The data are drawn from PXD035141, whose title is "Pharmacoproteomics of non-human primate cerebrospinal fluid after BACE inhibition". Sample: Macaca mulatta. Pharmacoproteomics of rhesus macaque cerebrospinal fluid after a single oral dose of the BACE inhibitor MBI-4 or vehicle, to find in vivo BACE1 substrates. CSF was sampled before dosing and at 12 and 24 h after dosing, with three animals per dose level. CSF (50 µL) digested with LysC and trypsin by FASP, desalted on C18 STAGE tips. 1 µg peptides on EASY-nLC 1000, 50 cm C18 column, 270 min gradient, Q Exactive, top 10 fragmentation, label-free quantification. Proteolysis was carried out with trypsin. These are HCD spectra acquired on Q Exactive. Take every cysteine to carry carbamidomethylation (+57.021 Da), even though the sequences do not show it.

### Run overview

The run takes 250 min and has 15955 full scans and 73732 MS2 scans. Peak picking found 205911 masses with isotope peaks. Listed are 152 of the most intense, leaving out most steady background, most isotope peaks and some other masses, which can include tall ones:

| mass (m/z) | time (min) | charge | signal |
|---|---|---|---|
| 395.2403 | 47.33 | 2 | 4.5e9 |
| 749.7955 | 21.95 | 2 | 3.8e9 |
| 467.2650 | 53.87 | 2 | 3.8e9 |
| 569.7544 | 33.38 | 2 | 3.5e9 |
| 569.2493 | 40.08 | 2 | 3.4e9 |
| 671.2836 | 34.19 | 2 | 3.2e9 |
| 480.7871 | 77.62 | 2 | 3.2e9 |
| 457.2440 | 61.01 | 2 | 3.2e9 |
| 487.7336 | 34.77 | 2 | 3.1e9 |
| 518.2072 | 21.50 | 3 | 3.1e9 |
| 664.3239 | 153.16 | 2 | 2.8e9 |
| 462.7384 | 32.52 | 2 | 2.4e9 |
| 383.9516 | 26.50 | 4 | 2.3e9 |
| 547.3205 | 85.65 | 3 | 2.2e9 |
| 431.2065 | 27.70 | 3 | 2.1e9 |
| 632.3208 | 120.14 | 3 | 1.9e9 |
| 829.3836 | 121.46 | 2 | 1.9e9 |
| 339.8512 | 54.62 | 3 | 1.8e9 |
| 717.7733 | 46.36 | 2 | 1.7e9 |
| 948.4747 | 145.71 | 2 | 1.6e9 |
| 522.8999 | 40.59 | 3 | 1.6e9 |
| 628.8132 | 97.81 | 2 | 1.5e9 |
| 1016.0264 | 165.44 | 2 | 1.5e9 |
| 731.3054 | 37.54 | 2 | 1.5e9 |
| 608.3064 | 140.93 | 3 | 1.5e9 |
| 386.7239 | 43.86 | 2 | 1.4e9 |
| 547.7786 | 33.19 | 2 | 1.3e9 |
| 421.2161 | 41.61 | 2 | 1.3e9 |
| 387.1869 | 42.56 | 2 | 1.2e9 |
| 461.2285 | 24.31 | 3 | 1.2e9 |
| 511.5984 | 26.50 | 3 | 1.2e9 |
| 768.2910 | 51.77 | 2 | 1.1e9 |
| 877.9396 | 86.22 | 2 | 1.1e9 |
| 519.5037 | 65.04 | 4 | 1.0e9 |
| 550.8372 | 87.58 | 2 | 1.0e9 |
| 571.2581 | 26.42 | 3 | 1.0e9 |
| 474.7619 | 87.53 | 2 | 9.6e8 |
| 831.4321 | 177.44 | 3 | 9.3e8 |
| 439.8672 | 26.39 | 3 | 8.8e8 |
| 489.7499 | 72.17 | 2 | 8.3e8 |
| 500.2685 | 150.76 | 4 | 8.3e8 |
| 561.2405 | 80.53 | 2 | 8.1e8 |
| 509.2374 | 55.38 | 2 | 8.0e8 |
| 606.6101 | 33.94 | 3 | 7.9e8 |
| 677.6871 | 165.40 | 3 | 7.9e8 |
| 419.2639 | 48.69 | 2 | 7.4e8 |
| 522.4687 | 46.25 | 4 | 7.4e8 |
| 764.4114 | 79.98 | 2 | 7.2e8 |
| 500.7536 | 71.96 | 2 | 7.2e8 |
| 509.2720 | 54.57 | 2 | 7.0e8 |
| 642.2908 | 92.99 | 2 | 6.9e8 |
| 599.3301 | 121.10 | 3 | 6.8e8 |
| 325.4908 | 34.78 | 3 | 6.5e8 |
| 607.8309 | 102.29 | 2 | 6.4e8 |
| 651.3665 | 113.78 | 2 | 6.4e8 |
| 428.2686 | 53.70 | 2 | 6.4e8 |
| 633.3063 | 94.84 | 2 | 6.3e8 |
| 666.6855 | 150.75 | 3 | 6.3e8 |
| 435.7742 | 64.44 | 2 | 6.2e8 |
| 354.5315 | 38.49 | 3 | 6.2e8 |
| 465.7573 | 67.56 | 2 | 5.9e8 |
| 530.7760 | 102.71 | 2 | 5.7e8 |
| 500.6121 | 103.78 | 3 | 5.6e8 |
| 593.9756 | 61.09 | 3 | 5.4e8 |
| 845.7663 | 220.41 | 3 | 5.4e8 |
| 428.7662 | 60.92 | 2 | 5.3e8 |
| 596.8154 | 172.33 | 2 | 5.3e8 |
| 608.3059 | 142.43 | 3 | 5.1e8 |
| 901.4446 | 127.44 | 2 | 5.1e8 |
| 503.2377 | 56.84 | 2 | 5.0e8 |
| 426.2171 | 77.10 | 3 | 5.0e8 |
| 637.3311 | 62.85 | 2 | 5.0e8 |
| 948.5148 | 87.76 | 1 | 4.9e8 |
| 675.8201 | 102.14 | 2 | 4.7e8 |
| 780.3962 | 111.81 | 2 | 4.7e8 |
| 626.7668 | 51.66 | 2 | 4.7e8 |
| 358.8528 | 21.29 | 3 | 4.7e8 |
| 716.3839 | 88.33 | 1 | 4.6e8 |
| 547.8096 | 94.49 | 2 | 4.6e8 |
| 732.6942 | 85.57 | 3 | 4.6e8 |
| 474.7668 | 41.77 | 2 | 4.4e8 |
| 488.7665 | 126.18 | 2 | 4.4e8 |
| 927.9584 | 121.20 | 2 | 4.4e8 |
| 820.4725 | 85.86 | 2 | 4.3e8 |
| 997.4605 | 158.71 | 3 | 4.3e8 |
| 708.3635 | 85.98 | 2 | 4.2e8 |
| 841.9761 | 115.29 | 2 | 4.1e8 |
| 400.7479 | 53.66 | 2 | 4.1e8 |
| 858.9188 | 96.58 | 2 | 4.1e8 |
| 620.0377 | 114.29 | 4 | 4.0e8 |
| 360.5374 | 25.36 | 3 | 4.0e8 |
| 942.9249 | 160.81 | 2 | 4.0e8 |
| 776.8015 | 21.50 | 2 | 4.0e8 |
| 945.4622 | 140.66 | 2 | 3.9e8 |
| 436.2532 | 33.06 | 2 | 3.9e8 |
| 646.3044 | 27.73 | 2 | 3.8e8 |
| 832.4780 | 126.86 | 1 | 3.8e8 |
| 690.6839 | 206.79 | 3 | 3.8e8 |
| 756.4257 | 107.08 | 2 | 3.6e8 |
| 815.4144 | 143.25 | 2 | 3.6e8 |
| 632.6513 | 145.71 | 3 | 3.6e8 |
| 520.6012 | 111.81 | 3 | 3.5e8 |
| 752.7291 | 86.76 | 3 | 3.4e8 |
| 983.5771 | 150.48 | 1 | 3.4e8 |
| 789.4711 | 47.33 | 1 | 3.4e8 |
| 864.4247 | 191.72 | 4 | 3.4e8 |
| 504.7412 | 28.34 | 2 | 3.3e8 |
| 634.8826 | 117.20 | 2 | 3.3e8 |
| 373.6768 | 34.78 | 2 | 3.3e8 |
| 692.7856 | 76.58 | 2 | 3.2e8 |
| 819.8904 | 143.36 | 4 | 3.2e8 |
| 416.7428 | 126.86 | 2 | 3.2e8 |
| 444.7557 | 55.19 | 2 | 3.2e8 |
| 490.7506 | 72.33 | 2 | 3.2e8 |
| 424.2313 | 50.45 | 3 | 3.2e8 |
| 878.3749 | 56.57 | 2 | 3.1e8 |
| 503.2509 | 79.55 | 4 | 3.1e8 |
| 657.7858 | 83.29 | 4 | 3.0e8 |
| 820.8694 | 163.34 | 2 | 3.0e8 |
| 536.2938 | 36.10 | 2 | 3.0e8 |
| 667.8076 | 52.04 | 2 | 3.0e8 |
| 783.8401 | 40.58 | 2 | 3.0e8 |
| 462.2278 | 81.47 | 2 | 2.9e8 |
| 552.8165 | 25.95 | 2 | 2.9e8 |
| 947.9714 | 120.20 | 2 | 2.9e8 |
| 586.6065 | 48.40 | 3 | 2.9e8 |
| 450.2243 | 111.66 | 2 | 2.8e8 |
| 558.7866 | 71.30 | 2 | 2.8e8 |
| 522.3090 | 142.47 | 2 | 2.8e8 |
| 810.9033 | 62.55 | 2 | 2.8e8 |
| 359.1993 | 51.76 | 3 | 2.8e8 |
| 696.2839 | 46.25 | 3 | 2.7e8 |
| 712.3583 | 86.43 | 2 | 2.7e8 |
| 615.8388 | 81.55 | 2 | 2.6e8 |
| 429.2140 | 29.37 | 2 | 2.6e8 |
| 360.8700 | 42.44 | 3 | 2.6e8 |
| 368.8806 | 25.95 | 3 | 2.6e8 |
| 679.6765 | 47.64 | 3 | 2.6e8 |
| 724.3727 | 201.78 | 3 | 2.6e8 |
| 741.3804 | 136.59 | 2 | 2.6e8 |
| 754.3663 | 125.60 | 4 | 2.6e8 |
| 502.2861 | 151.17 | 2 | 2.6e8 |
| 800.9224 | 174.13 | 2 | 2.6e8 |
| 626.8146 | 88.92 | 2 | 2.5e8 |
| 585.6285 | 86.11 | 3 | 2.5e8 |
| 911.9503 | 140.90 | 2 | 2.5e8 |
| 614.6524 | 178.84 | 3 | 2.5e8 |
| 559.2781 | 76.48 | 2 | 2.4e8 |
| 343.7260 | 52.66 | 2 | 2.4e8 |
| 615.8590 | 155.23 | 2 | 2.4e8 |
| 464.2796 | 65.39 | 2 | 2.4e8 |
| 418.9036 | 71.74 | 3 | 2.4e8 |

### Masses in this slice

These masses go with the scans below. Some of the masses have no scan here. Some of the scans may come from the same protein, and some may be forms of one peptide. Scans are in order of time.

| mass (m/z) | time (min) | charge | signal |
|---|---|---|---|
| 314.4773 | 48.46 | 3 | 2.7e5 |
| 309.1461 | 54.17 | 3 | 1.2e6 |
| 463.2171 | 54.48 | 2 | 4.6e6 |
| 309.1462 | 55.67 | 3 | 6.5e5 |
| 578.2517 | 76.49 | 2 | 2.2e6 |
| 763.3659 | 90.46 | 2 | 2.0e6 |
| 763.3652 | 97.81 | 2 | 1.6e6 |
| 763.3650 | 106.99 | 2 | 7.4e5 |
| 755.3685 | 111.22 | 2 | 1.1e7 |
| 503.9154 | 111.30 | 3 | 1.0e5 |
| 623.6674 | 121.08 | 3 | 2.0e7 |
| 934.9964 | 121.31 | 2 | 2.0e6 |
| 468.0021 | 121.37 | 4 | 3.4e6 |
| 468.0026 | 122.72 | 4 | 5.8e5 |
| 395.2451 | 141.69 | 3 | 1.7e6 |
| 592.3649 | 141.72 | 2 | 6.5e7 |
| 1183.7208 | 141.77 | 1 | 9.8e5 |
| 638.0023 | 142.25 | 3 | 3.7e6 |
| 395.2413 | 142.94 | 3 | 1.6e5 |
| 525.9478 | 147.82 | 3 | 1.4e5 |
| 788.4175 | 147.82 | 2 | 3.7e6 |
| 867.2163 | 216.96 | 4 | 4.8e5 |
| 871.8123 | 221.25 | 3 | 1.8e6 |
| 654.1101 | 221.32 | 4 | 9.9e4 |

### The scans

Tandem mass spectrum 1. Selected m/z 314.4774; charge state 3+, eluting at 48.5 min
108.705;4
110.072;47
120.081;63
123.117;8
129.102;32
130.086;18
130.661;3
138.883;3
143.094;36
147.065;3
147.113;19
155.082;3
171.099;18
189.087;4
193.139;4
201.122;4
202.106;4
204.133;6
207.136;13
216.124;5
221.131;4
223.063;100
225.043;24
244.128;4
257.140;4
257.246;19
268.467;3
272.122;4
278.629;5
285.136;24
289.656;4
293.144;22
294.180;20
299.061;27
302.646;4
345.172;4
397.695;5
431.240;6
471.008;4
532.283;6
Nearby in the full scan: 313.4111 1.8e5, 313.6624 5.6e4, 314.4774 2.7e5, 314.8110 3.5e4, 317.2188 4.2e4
Call: M[+15.9949]DTFHFK (confidence 98%)
Peak annotations: {"110.072": "H immonium", "120.081": "F immonium", "129.102": "y1-H2O", "130.086": "y1-NH3", "147.113": "y1", "216.124": "y3 2+", "289.656": "y4 2+", "293.144": "p-CH4SO 3+", "294.180": "y2", "397.695": "y6 2+", "431.240": "y3"}

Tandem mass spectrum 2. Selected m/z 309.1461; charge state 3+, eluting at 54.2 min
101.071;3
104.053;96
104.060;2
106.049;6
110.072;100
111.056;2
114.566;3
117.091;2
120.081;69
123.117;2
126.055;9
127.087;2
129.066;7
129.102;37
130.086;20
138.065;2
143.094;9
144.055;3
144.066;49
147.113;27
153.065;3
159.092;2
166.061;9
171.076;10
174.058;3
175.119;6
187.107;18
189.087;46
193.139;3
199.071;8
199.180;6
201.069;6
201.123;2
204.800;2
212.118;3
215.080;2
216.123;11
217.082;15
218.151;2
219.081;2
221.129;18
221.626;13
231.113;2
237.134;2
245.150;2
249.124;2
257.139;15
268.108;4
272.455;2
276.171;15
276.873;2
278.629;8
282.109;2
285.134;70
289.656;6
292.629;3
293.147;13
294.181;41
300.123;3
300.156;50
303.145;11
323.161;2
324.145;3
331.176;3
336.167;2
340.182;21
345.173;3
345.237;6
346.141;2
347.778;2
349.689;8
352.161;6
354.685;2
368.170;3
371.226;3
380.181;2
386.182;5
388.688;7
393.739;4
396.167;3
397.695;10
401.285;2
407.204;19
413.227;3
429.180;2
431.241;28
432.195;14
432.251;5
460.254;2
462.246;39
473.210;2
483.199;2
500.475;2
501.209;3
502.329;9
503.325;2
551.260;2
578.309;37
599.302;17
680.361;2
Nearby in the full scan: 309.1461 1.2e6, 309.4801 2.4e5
Compared with scan 1, this peptide measures about 15.99 Da lighter. The peaks in common include that scan's y1, y2, y3, y3 2+, y4 2+ and y6 2+.
Call: MDTFHFK (confidence 99%)
Peak annotations: {"104.053": "M immonium", "110.072": "H immonium", "120.081": "F immonium", "129.102": "y1-H2O", "130.086": "y1-NH3", "147.113": "y1", "189.087": "DT-CO internal", "199.071": "DT-H2O internal", "216.123": "y3 2+", "217.082": "DT internal", "219.081": "a2", "221.129": "TF-CO internal", "231.113": "TF-H2O internal", "249.124": "TF internal", "257.139": "FH-CO internal", "276.171": "y2-H2O", "285.134": "FH internal", "289.656": "y4 2+", "294.181": "y2", "303.145": "p-H2O 3+", "331.176": "y5-H2O 2+", "340.182": "y5 2+", "368.170": "TFH-H2O internal", "386.182": "TFH internal", "388.688": "y6-H2O 2+", "397.695": "y6 2+", "413.227": "y3-H2O", "431.241": "y3", "501.209": "DTFH internal", "578.309": "y4"}

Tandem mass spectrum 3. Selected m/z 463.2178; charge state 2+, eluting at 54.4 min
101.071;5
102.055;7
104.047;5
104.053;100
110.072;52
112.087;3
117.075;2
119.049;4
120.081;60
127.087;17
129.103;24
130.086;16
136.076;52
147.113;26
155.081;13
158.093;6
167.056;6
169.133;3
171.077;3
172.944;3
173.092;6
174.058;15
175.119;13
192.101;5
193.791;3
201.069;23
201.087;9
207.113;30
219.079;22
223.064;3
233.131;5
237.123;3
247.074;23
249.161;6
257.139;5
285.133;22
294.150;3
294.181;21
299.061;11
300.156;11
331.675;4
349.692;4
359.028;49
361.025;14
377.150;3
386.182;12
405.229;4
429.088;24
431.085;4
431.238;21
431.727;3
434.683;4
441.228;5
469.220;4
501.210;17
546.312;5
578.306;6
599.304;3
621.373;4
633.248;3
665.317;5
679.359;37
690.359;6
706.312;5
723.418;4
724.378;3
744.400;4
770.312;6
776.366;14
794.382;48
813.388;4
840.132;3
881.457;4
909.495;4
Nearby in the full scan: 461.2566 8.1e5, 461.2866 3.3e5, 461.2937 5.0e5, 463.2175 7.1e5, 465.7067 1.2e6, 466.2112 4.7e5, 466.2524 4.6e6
The same neutral mass as scan 2, at another charge and at about the same time. Shared peaks include scan 2's y1, y2, y3 and y4.
Call: MDTFHFK (confidence 99%)
Peak annotations: {"104.053": "M immonium", "110.072": "H immonium", "120.081": "F immonium", "129.103": "y1-H2O", "130.086": "y1-NH3", "147.113": "y1", "219.079": "a2", "247.074": "b2", "257.139": "FH-CO internal", "285.133": "FH internal", "294.181": "y2", "386.182": "TFH internal", "431.238": "y3", "501.210": "DTFH internal", "578.306": "y4", "679.359": "y5", "776.366": "y6-H2O", "794.382": "y6"}

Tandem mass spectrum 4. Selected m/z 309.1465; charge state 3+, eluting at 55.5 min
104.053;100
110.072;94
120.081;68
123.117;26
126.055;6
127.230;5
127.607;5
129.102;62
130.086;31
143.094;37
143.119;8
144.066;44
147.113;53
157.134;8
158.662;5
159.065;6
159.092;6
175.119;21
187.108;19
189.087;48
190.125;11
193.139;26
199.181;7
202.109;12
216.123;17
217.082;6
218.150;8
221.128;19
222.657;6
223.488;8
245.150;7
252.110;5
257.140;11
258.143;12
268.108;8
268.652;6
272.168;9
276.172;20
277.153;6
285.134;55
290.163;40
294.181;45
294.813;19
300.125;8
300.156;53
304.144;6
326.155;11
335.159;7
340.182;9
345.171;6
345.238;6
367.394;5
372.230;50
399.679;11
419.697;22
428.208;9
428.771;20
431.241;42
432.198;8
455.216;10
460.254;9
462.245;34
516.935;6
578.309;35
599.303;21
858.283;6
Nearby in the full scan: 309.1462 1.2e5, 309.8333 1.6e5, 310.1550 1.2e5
The same precursor as scan 2. The peaks in common include scan 2's y1, y2, y3, y3 2+, y4 and y5 2+.
Call: MDTFHFK (confidence 98%)
Peak annotations: {"104.053": "M immonium", "110.072": "H immonium", "120.081": "F immonium", "129.102": "y1-H2O", "130.086": "y1-NH3", "147.113": "y1", "216.123": "y3 2+", "276.172": "y2-H2O", "277.153": "y2-NH3", "294.181": "y2", "340.182": "y5 2+", "431.241": "y3", "578.309": "y4"}

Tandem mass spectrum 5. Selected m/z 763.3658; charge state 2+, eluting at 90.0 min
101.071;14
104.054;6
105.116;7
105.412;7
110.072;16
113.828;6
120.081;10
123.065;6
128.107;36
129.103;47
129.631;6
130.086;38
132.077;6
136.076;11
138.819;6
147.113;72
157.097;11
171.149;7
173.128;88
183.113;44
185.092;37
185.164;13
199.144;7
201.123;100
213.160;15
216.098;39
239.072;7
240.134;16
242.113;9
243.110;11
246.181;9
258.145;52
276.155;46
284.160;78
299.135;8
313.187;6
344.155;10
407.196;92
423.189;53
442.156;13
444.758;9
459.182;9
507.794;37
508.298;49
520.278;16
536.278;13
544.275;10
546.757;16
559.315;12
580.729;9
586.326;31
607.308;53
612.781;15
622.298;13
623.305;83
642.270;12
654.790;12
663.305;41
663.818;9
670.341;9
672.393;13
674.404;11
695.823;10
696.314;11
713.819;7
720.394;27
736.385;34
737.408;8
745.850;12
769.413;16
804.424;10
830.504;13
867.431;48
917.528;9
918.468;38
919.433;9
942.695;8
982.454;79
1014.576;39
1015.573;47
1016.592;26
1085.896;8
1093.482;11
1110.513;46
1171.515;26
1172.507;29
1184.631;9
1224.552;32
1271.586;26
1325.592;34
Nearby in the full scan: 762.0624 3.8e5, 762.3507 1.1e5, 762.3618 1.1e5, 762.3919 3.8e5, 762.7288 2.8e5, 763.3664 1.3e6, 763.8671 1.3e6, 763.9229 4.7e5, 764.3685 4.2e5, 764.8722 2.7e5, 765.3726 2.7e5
Call: VTTNQDM[+15.9949]LSIMEK (confidence 75%); alternatively VTTNQDMLSIM[+15.9949]EK (confidence 25%)
The fragments leave the site open.
Peak annotations for the leading candidate: {"101.071": "Q immonium", "104.054": "M immonium", "129.103": "y1-H2O", "130.086": "y1-NH3", "147.113": "y1", "173.128": "a2", "183.113": "b2-H2O", "201.123": "b2", "216.098": "TN internal", "243.110": "NQ internal", "258.145": "y2-H2O", "276.155": "y2", "284.160": "b3-H2O", "344.155": "TNQ internal", "407.196": "y3", "459.182": "TNQD internal", "520.278": "y4", "544.275": "b5", "546.757": "y9-H2O 2+", "607.308": "y5", "612.781": "y10 2+", "642.270": "b6-NH3", "654.790": "y11-NH3 2+", "663.305": "y11 2+", "720.394": "y6", "867.431": "y7", "982.454": "y8", "1093.482": "y9-NH3", "1110.513": "y9", "1224.552": "y10", "1325.592": "y11"}

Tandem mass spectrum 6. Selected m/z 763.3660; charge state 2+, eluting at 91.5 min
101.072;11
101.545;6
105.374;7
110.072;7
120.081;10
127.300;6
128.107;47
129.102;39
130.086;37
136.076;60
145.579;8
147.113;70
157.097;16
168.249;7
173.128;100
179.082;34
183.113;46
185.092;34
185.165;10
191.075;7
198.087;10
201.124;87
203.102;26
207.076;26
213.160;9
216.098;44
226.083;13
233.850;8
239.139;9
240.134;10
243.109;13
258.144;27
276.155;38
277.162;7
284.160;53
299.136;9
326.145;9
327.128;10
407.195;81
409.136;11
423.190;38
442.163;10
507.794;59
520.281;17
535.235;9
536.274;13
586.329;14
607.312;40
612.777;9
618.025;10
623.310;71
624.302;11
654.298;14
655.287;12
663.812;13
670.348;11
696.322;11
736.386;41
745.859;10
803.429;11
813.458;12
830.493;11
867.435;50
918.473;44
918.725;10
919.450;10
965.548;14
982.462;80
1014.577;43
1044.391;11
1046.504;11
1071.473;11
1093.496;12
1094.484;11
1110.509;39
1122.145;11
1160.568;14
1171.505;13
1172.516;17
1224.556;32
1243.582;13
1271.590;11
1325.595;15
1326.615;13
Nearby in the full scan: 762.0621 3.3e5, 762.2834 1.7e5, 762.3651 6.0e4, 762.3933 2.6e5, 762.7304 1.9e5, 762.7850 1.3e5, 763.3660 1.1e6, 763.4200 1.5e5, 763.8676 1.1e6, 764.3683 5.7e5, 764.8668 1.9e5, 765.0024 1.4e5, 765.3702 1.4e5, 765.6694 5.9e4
Call: VTTNQDMLSIM[+15.9949]EK (confidence 80%); alternatively VTTNQDM[+15.9949]LSIMEK (confidence 20%)
The fragments leave the site open.
Peak annotations for the leading candidate: {"101.072": "Q immonium", "129.102": "y1-H2O", "130.086": "y1-NH3", "147.113": "y1", "173.128": "a2", "183.113": "b2-H2O", "185.092": "TT-H2O internal", "198.087": "TN-H2O internal", "201.124": "b2", "203.102": "TT internal", "216.098": "TN internal", "243.109": "NQ internal", "258.144": "y2-H2O", "276.155": "y2", "284.160": "b3-H2O", "423.190": "y3", "536.274": "y4", "612.777": "y10 2+", "623.310": "y5", "654.298": "y11-H2O 2+", "736.386": "y6", "803.429": "y7-CH4SO", "867.435": "y7", "982.462": "y8", "1093.496": "y9-NH3", "1110.509": "y9", "1160.568": "y10-CH4SO", "1224.556": "y10", "1325.595": "y11"}

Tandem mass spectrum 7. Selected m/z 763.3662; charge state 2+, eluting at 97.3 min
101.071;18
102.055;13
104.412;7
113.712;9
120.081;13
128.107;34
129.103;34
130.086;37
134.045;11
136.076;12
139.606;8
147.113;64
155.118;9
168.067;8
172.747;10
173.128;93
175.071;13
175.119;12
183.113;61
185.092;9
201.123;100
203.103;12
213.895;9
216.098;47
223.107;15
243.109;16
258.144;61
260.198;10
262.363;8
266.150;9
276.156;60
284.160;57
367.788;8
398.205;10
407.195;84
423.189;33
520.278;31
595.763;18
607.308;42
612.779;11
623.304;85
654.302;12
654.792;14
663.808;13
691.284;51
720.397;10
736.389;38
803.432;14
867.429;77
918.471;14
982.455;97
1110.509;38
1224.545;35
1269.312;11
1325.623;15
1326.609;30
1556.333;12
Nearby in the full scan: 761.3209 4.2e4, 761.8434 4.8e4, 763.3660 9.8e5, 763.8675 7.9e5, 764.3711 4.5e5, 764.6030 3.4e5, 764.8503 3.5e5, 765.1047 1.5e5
Call: VTTNQDM[+15.9949]LSIMEK (confidence 85%); alternatively VTTNQDMLSIM[+15.9949]EK (confidence 15%)
The fragments leave the site open.
Peak annotations for the leading candidate: {"101.071": "Q immonium", "102.055": "E immonium", "129.103": "y1-H2O", "130.086": "y1-NH3", "147.113": "y1", "173.128": "a2", "183.113": "b2-H2O", "185.092": "TT-H2O internal", "201.123": "b2", "203.103": "TT internal", "216.098": "TN internal", "243.109": "NQ internal", "258.144": "y2-H2O", "276.156": "y2", "284.160": "b3-H2O", "398.205": "b4-H2O", "407.195": "y3", "520.278": "y4", "607.308": "y5", "612.779": "y10 2+", "654.302": "y11-H2O 2+", "654.792": "y11-NH3 2+", "720.397": "y6", "803.432": "y7-CH4SO", "867.429": "y7", "982.455": "y8", "1110.509": "y9", "1224.545": "y10", "1325.623": "y11"}

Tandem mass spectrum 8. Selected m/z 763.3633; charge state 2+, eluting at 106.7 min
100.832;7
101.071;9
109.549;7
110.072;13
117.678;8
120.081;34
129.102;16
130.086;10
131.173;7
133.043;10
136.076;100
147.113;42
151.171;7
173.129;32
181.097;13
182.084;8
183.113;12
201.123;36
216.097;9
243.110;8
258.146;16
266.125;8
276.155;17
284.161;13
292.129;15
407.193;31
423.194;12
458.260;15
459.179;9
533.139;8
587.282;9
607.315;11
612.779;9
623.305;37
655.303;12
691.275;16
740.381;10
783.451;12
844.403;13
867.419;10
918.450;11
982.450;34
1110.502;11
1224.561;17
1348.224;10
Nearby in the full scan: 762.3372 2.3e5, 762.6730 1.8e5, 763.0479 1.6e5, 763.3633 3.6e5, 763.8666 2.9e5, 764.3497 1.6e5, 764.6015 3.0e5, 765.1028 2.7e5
The same precursor as scan 7, but 9 min later. Shared peaks include scan 7's y2, y3, y5, y7, y8, y9, y10 and y10 2+.
Call: VTTNQDM[+15.9949]LSIMEK (confidence 70%); alternatively VTTNQDMLSIM[+15.9949]EK (confidence 30%)
The fragments leave the site open.
Peak annotations for the leading candidate: {"101.071": "Q immonium", "129.102": "y1-H2O", "130.086": "y1-NH3", "147.113": "y1", "173.129": "a2", "183.113": "b2-H2O", "201.123": "b2", "258.146": "y2-H2O", "276.155": "y2", "284.161": "b3-H2O", "407.193": "y3", "459.179": "TNQD internal", "607.315": "y5", "612.779": "y10 2+", "867.419": "y7", "918.450": "y8-CH4SO", "982.450": "y8", "1110.502": "y9", "1224.561": "y10"}

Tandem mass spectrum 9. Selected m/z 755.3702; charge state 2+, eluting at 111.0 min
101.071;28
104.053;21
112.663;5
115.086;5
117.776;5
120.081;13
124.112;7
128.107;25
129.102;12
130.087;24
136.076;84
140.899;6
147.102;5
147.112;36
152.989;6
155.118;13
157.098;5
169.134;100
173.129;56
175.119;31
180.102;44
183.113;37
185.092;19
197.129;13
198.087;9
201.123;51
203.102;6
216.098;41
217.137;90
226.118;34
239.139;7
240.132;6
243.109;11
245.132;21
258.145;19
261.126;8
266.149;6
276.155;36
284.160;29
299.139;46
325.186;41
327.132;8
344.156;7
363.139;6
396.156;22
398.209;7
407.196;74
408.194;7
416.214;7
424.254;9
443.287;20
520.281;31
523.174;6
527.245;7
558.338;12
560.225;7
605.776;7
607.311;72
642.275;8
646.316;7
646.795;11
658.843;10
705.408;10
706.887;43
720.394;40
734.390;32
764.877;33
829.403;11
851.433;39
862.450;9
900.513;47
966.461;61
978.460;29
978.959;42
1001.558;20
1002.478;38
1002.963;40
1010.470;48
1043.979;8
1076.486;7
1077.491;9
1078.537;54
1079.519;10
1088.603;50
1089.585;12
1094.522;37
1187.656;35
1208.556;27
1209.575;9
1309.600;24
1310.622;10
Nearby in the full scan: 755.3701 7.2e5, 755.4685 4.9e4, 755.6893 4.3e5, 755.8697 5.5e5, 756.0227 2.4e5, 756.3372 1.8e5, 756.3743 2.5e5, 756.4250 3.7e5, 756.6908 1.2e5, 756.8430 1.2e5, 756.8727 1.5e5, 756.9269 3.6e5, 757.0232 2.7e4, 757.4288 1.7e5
Relative to scan 7, the neutral mass is about 15.99 Da lighter. Recurring here: that scan's b2, y1, y2, y3, y4, y5 and y6. Shifted by that mass: scan 7's y7 to 851.433, y8 to 966.461, y9 to 1094.522, y10 to 1208.556.
Call: VTTNQDMLSIMEK (confidence 99%)
Peak annotations: {"101.071": "Q immonium", "104.053": "M immonium", "129.102": "y1-H2O", "130.087": "y1-NH3", "147.112": "y1", "173.129": "a2", "183.113": "b2-H2O", "201.123": "b2", "258.145": "y2-H2O", "276.155": "y2", "284.160": "b3-H2O", "344.156": "TNQ internal", "407.196": "y3", "416.214": "b4", "520.281": "y4", "527.245": "b5-NH3", "607.311": "y5", "642.275": "b6-NH3", "646.795": "y11-NH3 2+", "720.394": "y6", "851.433": "y7", "966.461": "y8", "1077.491": "y9-NH3", "1094.522": "y9", "1208.556": "y10", "1309.600": "y11"}

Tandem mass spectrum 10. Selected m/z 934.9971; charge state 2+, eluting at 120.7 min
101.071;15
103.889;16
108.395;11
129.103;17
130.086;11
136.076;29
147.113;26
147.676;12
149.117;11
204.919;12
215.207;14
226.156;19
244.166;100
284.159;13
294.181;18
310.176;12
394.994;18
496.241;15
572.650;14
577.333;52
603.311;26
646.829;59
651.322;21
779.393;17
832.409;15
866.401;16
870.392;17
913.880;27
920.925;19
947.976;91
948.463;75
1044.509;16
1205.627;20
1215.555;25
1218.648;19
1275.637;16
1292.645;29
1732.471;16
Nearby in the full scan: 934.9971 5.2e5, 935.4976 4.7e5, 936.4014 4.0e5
Call: HRLEDIEQALSPSVFK (confidence 90%)
Peak annotations: {"101.071": "Q immonium", "129.103": "y1-H2O", "130.086": "y1-NH3", "147.113": "y1", "284.159": "PSV internal", "294.181": "y2", "577.333": "y5", "603.311": "b10 2+", "646.829": "b11 2+", "651.322": "b5", "779.393": "b14-H2O 2+", "1205.627": "b10", "1275.637": "b11-NH3", "1292.645": "b11"}

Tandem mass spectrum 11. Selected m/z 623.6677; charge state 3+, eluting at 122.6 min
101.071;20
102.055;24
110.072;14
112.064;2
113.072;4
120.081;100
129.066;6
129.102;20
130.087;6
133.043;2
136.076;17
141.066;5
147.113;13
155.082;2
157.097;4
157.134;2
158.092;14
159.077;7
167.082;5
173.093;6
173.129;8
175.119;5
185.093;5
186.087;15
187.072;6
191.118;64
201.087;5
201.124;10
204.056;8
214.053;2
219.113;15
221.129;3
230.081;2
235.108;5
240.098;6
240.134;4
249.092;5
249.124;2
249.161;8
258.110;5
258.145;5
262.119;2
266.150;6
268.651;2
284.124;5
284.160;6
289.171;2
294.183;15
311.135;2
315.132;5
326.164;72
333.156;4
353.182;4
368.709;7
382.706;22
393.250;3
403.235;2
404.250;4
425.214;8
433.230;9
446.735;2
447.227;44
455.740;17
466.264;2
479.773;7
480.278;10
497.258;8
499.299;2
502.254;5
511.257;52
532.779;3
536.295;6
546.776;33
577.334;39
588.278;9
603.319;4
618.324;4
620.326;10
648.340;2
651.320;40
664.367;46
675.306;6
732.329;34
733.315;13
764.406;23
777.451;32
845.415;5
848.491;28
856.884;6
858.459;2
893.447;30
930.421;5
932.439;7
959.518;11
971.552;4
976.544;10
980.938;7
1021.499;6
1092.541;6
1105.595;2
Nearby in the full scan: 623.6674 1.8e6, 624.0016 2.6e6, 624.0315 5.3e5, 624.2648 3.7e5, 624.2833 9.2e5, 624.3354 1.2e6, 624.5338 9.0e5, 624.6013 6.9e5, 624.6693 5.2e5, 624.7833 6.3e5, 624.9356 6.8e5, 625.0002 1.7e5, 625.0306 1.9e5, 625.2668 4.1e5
Same neutral mass as scan 10, at another charge, but 2 min later. Recurring here: that scan's b5, b10 2+, y1, y2 and y5.
Call: HRLEDIEQALSPSVFK (confidence 99%)
Peak annotations: {"101.071": "Q immonium", "102.055": "E immonium", "110.072": "H immonium", "120.081": "F immonium", "129.102": "y1-H2O", "130.087": "y1-NH3", "147.113": "y1", "157.097": "SP-CO internal", "167.082": "SP-H2O internal", "173.129": "LS-CO internal", "185.093": "SP internal", "201.124": "LS internal", "240.098": "EQ-H2O internal", "258.110": "EQ internal", "266.150": "PSV-H2O internal", "268.651": "b4 2+", "284.160": "PSV internal", "289.171": "y5 2+", "294.183": "y2", "326.164": "b5 2+", "382.706": "b6 2+", "393.250": "y3", "447.227": "b7 2+", "479.773": "y9-H2O 2+", "480.278": "y4", "502.254": "b8-H2O 2+", "511.257": "b8 2+", "536.295": "b4", "546.776": "b9 2+", "577.334": "y5", "603.319": "b10 2+", "651.320": "b5", "664.367": "y6", "764.406": "b6", "777.451": "y7", "848.491": "y8", "893.447": "b7", "959.518": "y9-NH3", "976.544": "y9", "1021.499": "b8", "1092.541": "b9", "1105.595": "y10"}

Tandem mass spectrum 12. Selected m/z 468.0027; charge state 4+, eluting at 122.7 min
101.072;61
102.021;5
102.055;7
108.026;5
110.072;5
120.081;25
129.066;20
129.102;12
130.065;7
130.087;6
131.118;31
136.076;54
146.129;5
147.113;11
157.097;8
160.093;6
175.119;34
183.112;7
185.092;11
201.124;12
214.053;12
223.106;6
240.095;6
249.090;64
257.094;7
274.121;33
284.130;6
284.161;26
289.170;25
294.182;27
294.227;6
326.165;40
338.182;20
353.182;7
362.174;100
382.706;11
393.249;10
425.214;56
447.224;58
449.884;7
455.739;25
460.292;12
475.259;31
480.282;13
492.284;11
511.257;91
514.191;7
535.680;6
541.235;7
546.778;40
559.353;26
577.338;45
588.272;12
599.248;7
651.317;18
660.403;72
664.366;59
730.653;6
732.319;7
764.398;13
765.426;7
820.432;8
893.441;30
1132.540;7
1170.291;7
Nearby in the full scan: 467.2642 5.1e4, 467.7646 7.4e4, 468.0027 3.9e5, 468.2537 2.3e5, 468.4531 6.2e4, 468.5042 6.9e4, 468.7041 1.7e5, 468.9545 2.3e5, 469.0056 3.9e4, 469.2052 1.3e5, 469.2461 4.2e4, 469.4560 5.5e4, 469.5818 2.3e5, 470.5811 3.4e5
Same neutral mass as scan 11, in a different charge state and at about the same time. Recurring here: scan 11's b9 2+, y1, y2, y3, y4, y5, y5 2+ and y6.
Call: HRLEDIEQALSPSVFK (confidence 99%)
Peak annotations: {"101.072": "Q immonium", "102.055": "E immonium", "110.072": "H immonium", "120.081": "F immonium", "129.102": "y1-H2O", "130.087": "y1-NH3", "147.113": "y1", "284.161": "PSV internal", "289.170": "y5 2+", "294.182": "y2", "326.165": "b5 2+", "382.706": "b6 2+", "393.249": "y3", "447.224": "b7 2+", "480.282": "y4", "511.257": "b8 2+", "546.778": "b9 2+", "577.338": "y5", "651.317": "b5", "664.366": "y6", "764.398": "b6", "893.441": "b7"}

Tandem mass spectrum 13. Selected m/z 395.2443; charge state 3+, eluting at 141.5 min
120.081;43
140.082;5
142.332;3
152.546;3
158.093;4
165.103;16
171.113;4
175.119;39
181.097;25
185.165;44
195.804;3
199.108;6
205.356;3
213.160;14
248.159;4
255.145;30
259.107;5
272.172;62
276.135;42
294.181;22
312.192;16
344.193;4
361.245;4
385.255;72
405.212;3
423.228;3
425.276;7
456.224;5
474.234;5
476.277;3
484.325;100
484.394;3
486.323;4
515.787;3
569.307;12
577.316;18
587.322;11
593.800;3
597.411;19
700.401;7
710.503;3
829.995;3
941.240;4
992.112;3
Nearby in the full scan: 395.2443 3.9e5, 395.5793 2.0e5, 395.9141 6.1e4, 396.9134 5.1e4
Call: FQPTLLVLPR (confidence 99%)
Peak annotations: {"120.081": "F immonium", "158.093": "y1-NH3", "171.113": "PT-CO internal", "175.119": "y1", "181.097": "PT-H2O internal", "185.165": "LV-CO internal", "199.108": "PT internal", "213.160": "LV internal", "255.145": "y2-NH3", "259.107": "b2-NH3", "272.172": "y2", "276.135": "b2", "294.181": "PTL-H2O internal", "312.192": "PTL internal", "385.255": "y3", "425.276": "PTLL internal", "456.224": "b4-H2O", "474.234": "b4", "484.325": "y4", "569.307": "b5-H2O", "587.322": "b5", "597.411": "y5", "700.401": "b6"}

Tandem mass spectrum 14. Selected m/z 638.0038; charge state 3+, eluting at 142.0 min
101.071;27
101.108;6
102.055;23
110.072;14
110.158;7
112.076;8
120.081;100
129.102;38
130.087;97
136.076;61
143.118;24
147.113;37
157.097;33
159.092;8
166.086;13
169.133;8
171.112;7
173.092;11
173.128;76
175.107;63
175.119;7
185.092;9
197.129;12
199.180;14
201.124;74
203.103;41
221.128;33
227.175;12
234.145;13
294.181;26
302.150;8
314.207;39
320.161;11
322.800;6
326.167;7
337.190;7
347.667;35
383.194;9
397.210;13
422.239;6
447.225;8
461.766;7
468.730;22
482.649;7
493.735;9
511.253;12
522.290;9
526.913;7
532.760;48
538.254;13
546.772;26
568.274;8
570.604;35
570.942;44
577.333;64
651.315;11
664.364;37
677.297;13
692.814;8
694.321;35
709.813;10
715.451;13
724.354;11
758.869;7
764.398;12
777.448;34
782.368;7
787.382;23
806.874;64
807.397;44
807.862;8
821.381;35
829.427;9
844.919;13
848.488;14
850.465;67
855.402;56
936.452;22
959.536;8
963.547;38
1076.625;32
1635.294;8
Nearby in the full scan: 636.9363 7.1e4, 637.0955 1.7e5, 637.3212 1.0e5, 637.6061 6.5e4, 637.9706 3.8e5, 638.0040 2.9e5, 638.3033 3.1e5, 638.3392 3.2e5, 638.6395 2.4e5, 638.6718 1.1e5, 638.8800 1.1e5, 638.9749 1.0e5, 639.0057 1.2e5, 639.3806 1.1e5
Against scan 12, this peptide measures about 43.01 Da heavier. The peaks in common include scan 12's y1, y2, y5 and y6. Shifted by that mass, divided by the ion's charge: scan 12's b5 to 694.321, b5 2+ to 347.667, b7 to 936.452, b7 2+ to 468.730, b8 2+ to 532.760.
Call: [+43.0058]-HRLEDIEQALSPSVFK (confidence 65%)
Peak annotations: {"101.071": "Q immonium", "101.108": "K immonium", "102.055": "E immonium", "110.072": "H immonium", "120.081": "F immonium", "129.102": "y1-H2O", "130.087": "y1-NH3", "147.113": "y1", "197.129": "y3 2+", "294.181": "y2", "347.667": "b5 2+", "468.730": "b7 2+", "532.760": "b8 2+", "568.274": "b9 2+", "577.333": "y5", "664.364": "y6", "677.297": "b5-NH3", "694.321": "b5", "777.448": "y7", "848.488": "y8", "936.452": "b7"}

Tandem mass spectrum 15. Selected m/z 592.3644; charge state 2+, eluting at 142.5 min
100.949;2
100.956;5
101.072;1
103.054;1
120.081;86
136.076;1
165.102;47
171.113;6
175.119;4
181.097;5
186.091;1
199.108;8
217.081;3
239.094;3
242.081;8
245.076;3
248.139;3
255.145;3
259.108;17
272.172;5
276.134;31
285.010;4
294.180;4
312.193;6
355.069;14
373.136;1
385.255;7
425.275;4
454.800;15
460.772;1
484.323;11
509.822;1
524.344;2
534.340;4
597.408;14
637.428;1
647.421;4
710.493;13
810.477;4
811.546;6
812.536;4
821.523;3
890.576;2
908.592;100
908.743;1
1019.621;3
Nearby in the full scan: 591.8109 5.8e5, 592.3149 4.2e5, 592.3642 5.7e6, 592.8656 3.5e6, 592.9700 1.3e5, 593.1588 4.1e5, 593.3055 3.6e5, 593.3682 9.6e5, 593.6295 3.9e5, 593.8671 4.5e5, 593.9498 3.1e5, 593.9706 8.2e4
Same neutral mass as scan 13, in a different charge state. The peaks in common include that scan's b2, y1, y2, y3, y4 and y5.
Call: FQPTLLVLPR (confidence 99%)
Peak annotations: {"101.072": "Q immonium", "120.081": "F immonium", "171.113": "PT-CO internal", "175.119": "y1", "181.097": "PT-H2O internal", "199.108": "PT internal", "248.139": "a2", "255.145": "y2-NH3", "259.108": "b2-NH3", "272.172": "y2", "276.134": "b2", "294.180": "PTL-H2O internal", "312.193": "PTL internal", "385.255": "y3", "425.275": "PTLL internal", "454.800": "y8 2+", "484.323": "y4", "509.822": "y9-H2O 2+", "524.344": "PTLLV internal", "597.408": "y5", "637.428": "PTLLVL internal", "710.493": "y6", "811.546": "y7", "890.576": "y8-H2O", "908.592": "y8", "1019.621": "y9-NH3"}

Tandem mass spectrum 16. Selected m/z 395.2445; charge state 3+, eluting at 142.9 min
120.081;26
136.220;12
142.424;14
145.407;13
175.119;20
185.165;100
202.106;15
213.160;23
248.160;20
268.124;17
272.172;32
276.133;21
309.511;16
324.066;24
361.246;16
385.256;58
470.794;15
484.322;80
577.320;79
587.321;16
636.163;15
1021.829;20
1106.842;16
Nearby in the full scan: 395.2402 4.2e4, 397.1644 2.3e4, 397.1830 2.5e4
The same precursor as scan 13. Recurring here: scan 13's b2, b5, y1, y2, y3 and y4.
Call: FQPTLLVLPR (confidence 99%)
Peak annotations: {"120.081": "F immonium", "175.119": "y1", "272.172": "y2", "276.133": "b2", "385.256": "y3", "484.322": "y4", "587.321": "b5"}

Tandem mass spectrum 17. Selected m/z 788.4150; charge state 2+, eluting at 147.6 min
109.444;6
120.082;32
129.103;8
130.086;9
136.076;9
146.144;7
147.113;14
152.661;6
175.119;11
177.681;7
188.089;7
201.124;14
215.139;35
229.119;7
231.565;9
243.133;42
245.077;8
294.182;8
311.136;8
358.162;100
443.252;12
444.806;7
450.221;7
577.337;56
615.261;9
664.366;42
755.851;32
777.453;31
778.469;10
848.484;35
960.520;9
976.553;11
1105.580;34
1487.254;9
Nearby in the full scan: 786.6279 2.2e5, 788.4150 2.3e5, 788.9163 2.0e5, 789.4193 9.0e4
Relative to scan 10, this peptide measures about 293.16 Da lighter. The peaks in common include scan 10's y1, y2 and y5. Shifted by that mass: scan 10's b5 to 358.162 (b3 here).
Call: LEDIEQALSPSVFK (confidence 99%)
Peak annotations: {"120.082": "F immonium", "129.103": "y1-H2O", "130.086": "y1-NH3", "147.113": "y1", "201.124": "LS internal", "215.139": "a2", "229.119": "DI internal", "243.133": "b2", "245.077": "ED internal", "294.182": "y2", "358.162": "b3", "577.337": "y5", "664.366": "y6", "777.453": "y7", "848.484": "y8", "976.553": "y9", "1105.580": "y10"}

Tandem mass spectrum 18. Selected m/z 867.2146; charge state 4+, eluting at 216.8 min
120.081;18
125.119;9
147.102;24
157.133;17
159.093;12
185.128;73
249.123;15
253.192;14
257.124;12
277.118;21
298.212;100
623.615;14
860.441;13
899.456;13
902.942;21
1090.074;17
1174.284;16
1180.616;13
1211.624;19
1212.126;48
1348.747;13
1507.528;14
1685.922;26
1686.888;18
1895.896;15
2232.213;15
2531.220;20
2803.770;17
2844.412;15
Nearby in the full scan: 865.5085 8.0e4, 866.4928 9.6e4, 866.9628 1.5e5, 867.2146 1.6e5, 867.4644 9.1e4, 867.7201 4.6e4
Call: ALLIFEVQQPFLFLLWDQQHKFPVFM[+15.9949]GR selected as M+2 (confidence 40%)
Peak annotations: {"120.081": "F immonium", "157.133": "a2", "159.093": "W immonium", "185.128": "b2", "249.123": "FE-CO internal", "257.124": "QQ internal", "277.118": "FE internal", "298.212": "b3", "902.942": "y14 2+", "1211.624": "y19 2+", "1212.126": "y19 2+ iso1"}

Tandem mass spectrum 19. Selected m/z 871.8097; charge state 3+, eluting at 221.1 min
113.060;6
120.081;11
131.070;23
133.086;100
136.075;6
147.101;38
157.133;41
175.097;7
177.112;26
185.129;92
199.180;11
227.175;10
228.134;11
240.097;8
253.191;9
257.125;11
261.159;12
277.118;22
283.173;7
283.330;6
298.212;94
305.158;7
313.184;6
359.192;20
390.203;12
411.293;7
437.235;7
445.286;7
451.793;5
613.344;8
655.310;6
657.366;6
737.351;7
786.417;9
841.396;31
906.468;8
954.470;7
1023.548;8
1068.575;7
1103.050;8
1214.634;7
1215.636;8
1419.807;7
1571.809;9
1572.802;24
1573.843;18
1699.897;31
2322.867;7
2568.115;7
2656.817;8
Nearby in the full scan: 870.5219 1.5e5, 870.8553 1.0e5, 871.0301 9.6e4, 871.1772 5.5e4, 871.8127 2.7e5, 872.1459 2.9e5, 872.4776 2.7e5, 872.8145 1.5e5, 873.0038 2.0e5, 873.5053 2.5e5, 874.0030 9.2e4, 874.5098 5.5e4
Call: ALLIFEVQQPFLFLLWDQQHK (confidence 90%)
Peak annotations: {"120.081": "F immonium", "157.133": "a2", "185.129": "b2", "199.180": "LL-CO internal", "227.175": "LL internal", "228.134": "VQ internal", "257.125": "QQ internal", "261.159": "IF internal", "277.118": "FE internal", "298.212": "b3", "390.203": "IFE internal", "411.293": "b4", "655.310": "y5", "786.417": "y12 2+", "841.396": "y6", "954.470": "y7", "1214.634": "y9", "1215.636": "y9 iso1", "1571.809": "y12", "1699.897": "y13"}

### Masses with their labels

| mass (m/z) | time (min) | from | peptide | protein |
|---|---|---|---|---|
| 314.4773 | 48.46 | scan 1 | M[+15.9949]DTFHFK | SERPING1 |
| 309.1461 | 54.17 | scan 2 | MDTFHFK | SERPING1 |
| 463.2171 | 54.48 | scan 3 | MDTFHFK | SERPING1 |
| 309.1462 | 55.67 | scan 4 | MDTFHFK | SERPING1 |
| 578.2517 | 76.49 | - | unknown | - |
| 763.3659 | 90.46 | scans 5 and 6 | VTTNQDMLSIM[+15.9949]EK (site uncertain) | SERPING1 |
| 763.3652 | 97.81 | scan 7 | VTTNQDM[+15.9949]LSIMEK (site uncertain) | SERPING1 |
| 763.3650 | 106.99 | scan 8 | VTTNQDM[+15.9949]LSIMEK (site uncertain) | SERPING1 |
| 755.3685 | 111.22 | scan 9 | VTTNQDMLSIMEK | SERPING1 |
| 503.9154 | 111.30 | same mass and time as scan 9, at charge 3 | VTTNQDMLSIMEK | SERPING1 |
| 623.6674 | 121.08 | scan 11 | HRLEDIEQALSPSVFK | SERPING1 |
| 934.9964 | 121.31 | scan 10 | HRLEDIEQALSPSVFK | SERPING1 |
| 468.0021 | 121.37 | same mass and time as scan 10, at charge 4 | HRLEDIEQALSPSVFK | SERPING1 |
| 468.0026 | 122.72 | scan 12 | HRLEDIEQALSPSVFK | SERPING1 |
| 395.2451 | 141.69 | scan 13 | FQPTLLVLPR | SERPING1 |
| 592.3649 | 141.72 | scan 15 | FQPTLLVLPR | SERPING1 |
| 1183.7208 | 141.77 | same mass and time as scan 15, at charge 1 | FQPTLLVLPR | SERPING1 |
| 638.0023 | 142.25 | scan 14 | [+43.0058]-HRLEDIEQALSPSVFK (uncertain) | SERPING1, if the peptide is right |
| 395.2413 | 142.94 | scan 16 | FQPTLLVLPR | SERPING1 |
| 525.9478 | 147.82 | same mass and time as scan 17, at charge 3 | LEDIEQALSPSVFK | SERPING1 |
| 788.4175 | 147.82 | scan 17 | LEDIEQALSPSVFK | SERPING1 |
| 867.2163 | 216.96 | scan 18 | ALLIFEVQQPFLFLLWDQQHKFPVFM[+15.9949]GR selected as M+2 (only a guess) | SERPING1, if the peptide is right |
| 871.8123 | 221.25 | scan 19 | ALLIFEVQQPFLFLLWDQQHK | SERPING1 |
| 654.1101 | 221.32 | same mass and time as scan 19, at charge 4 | ALLIFEVQQPFLFLLWDQQHK | SERPING1 |

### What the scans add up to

- Scans 1, 2, 3, 4, 5, 6, 7, 8, 9, 10, 11, 12, 13, 15, 16, 17 and 19: 6 peptides of Plasma protease C1 inhibitor (SERPING1, F7F4G6). These scans cover residues 437-443, 492-507, 518-527, 530-542 and 594-614 of its 627 residues. Scans 14 and 18 may belong here too.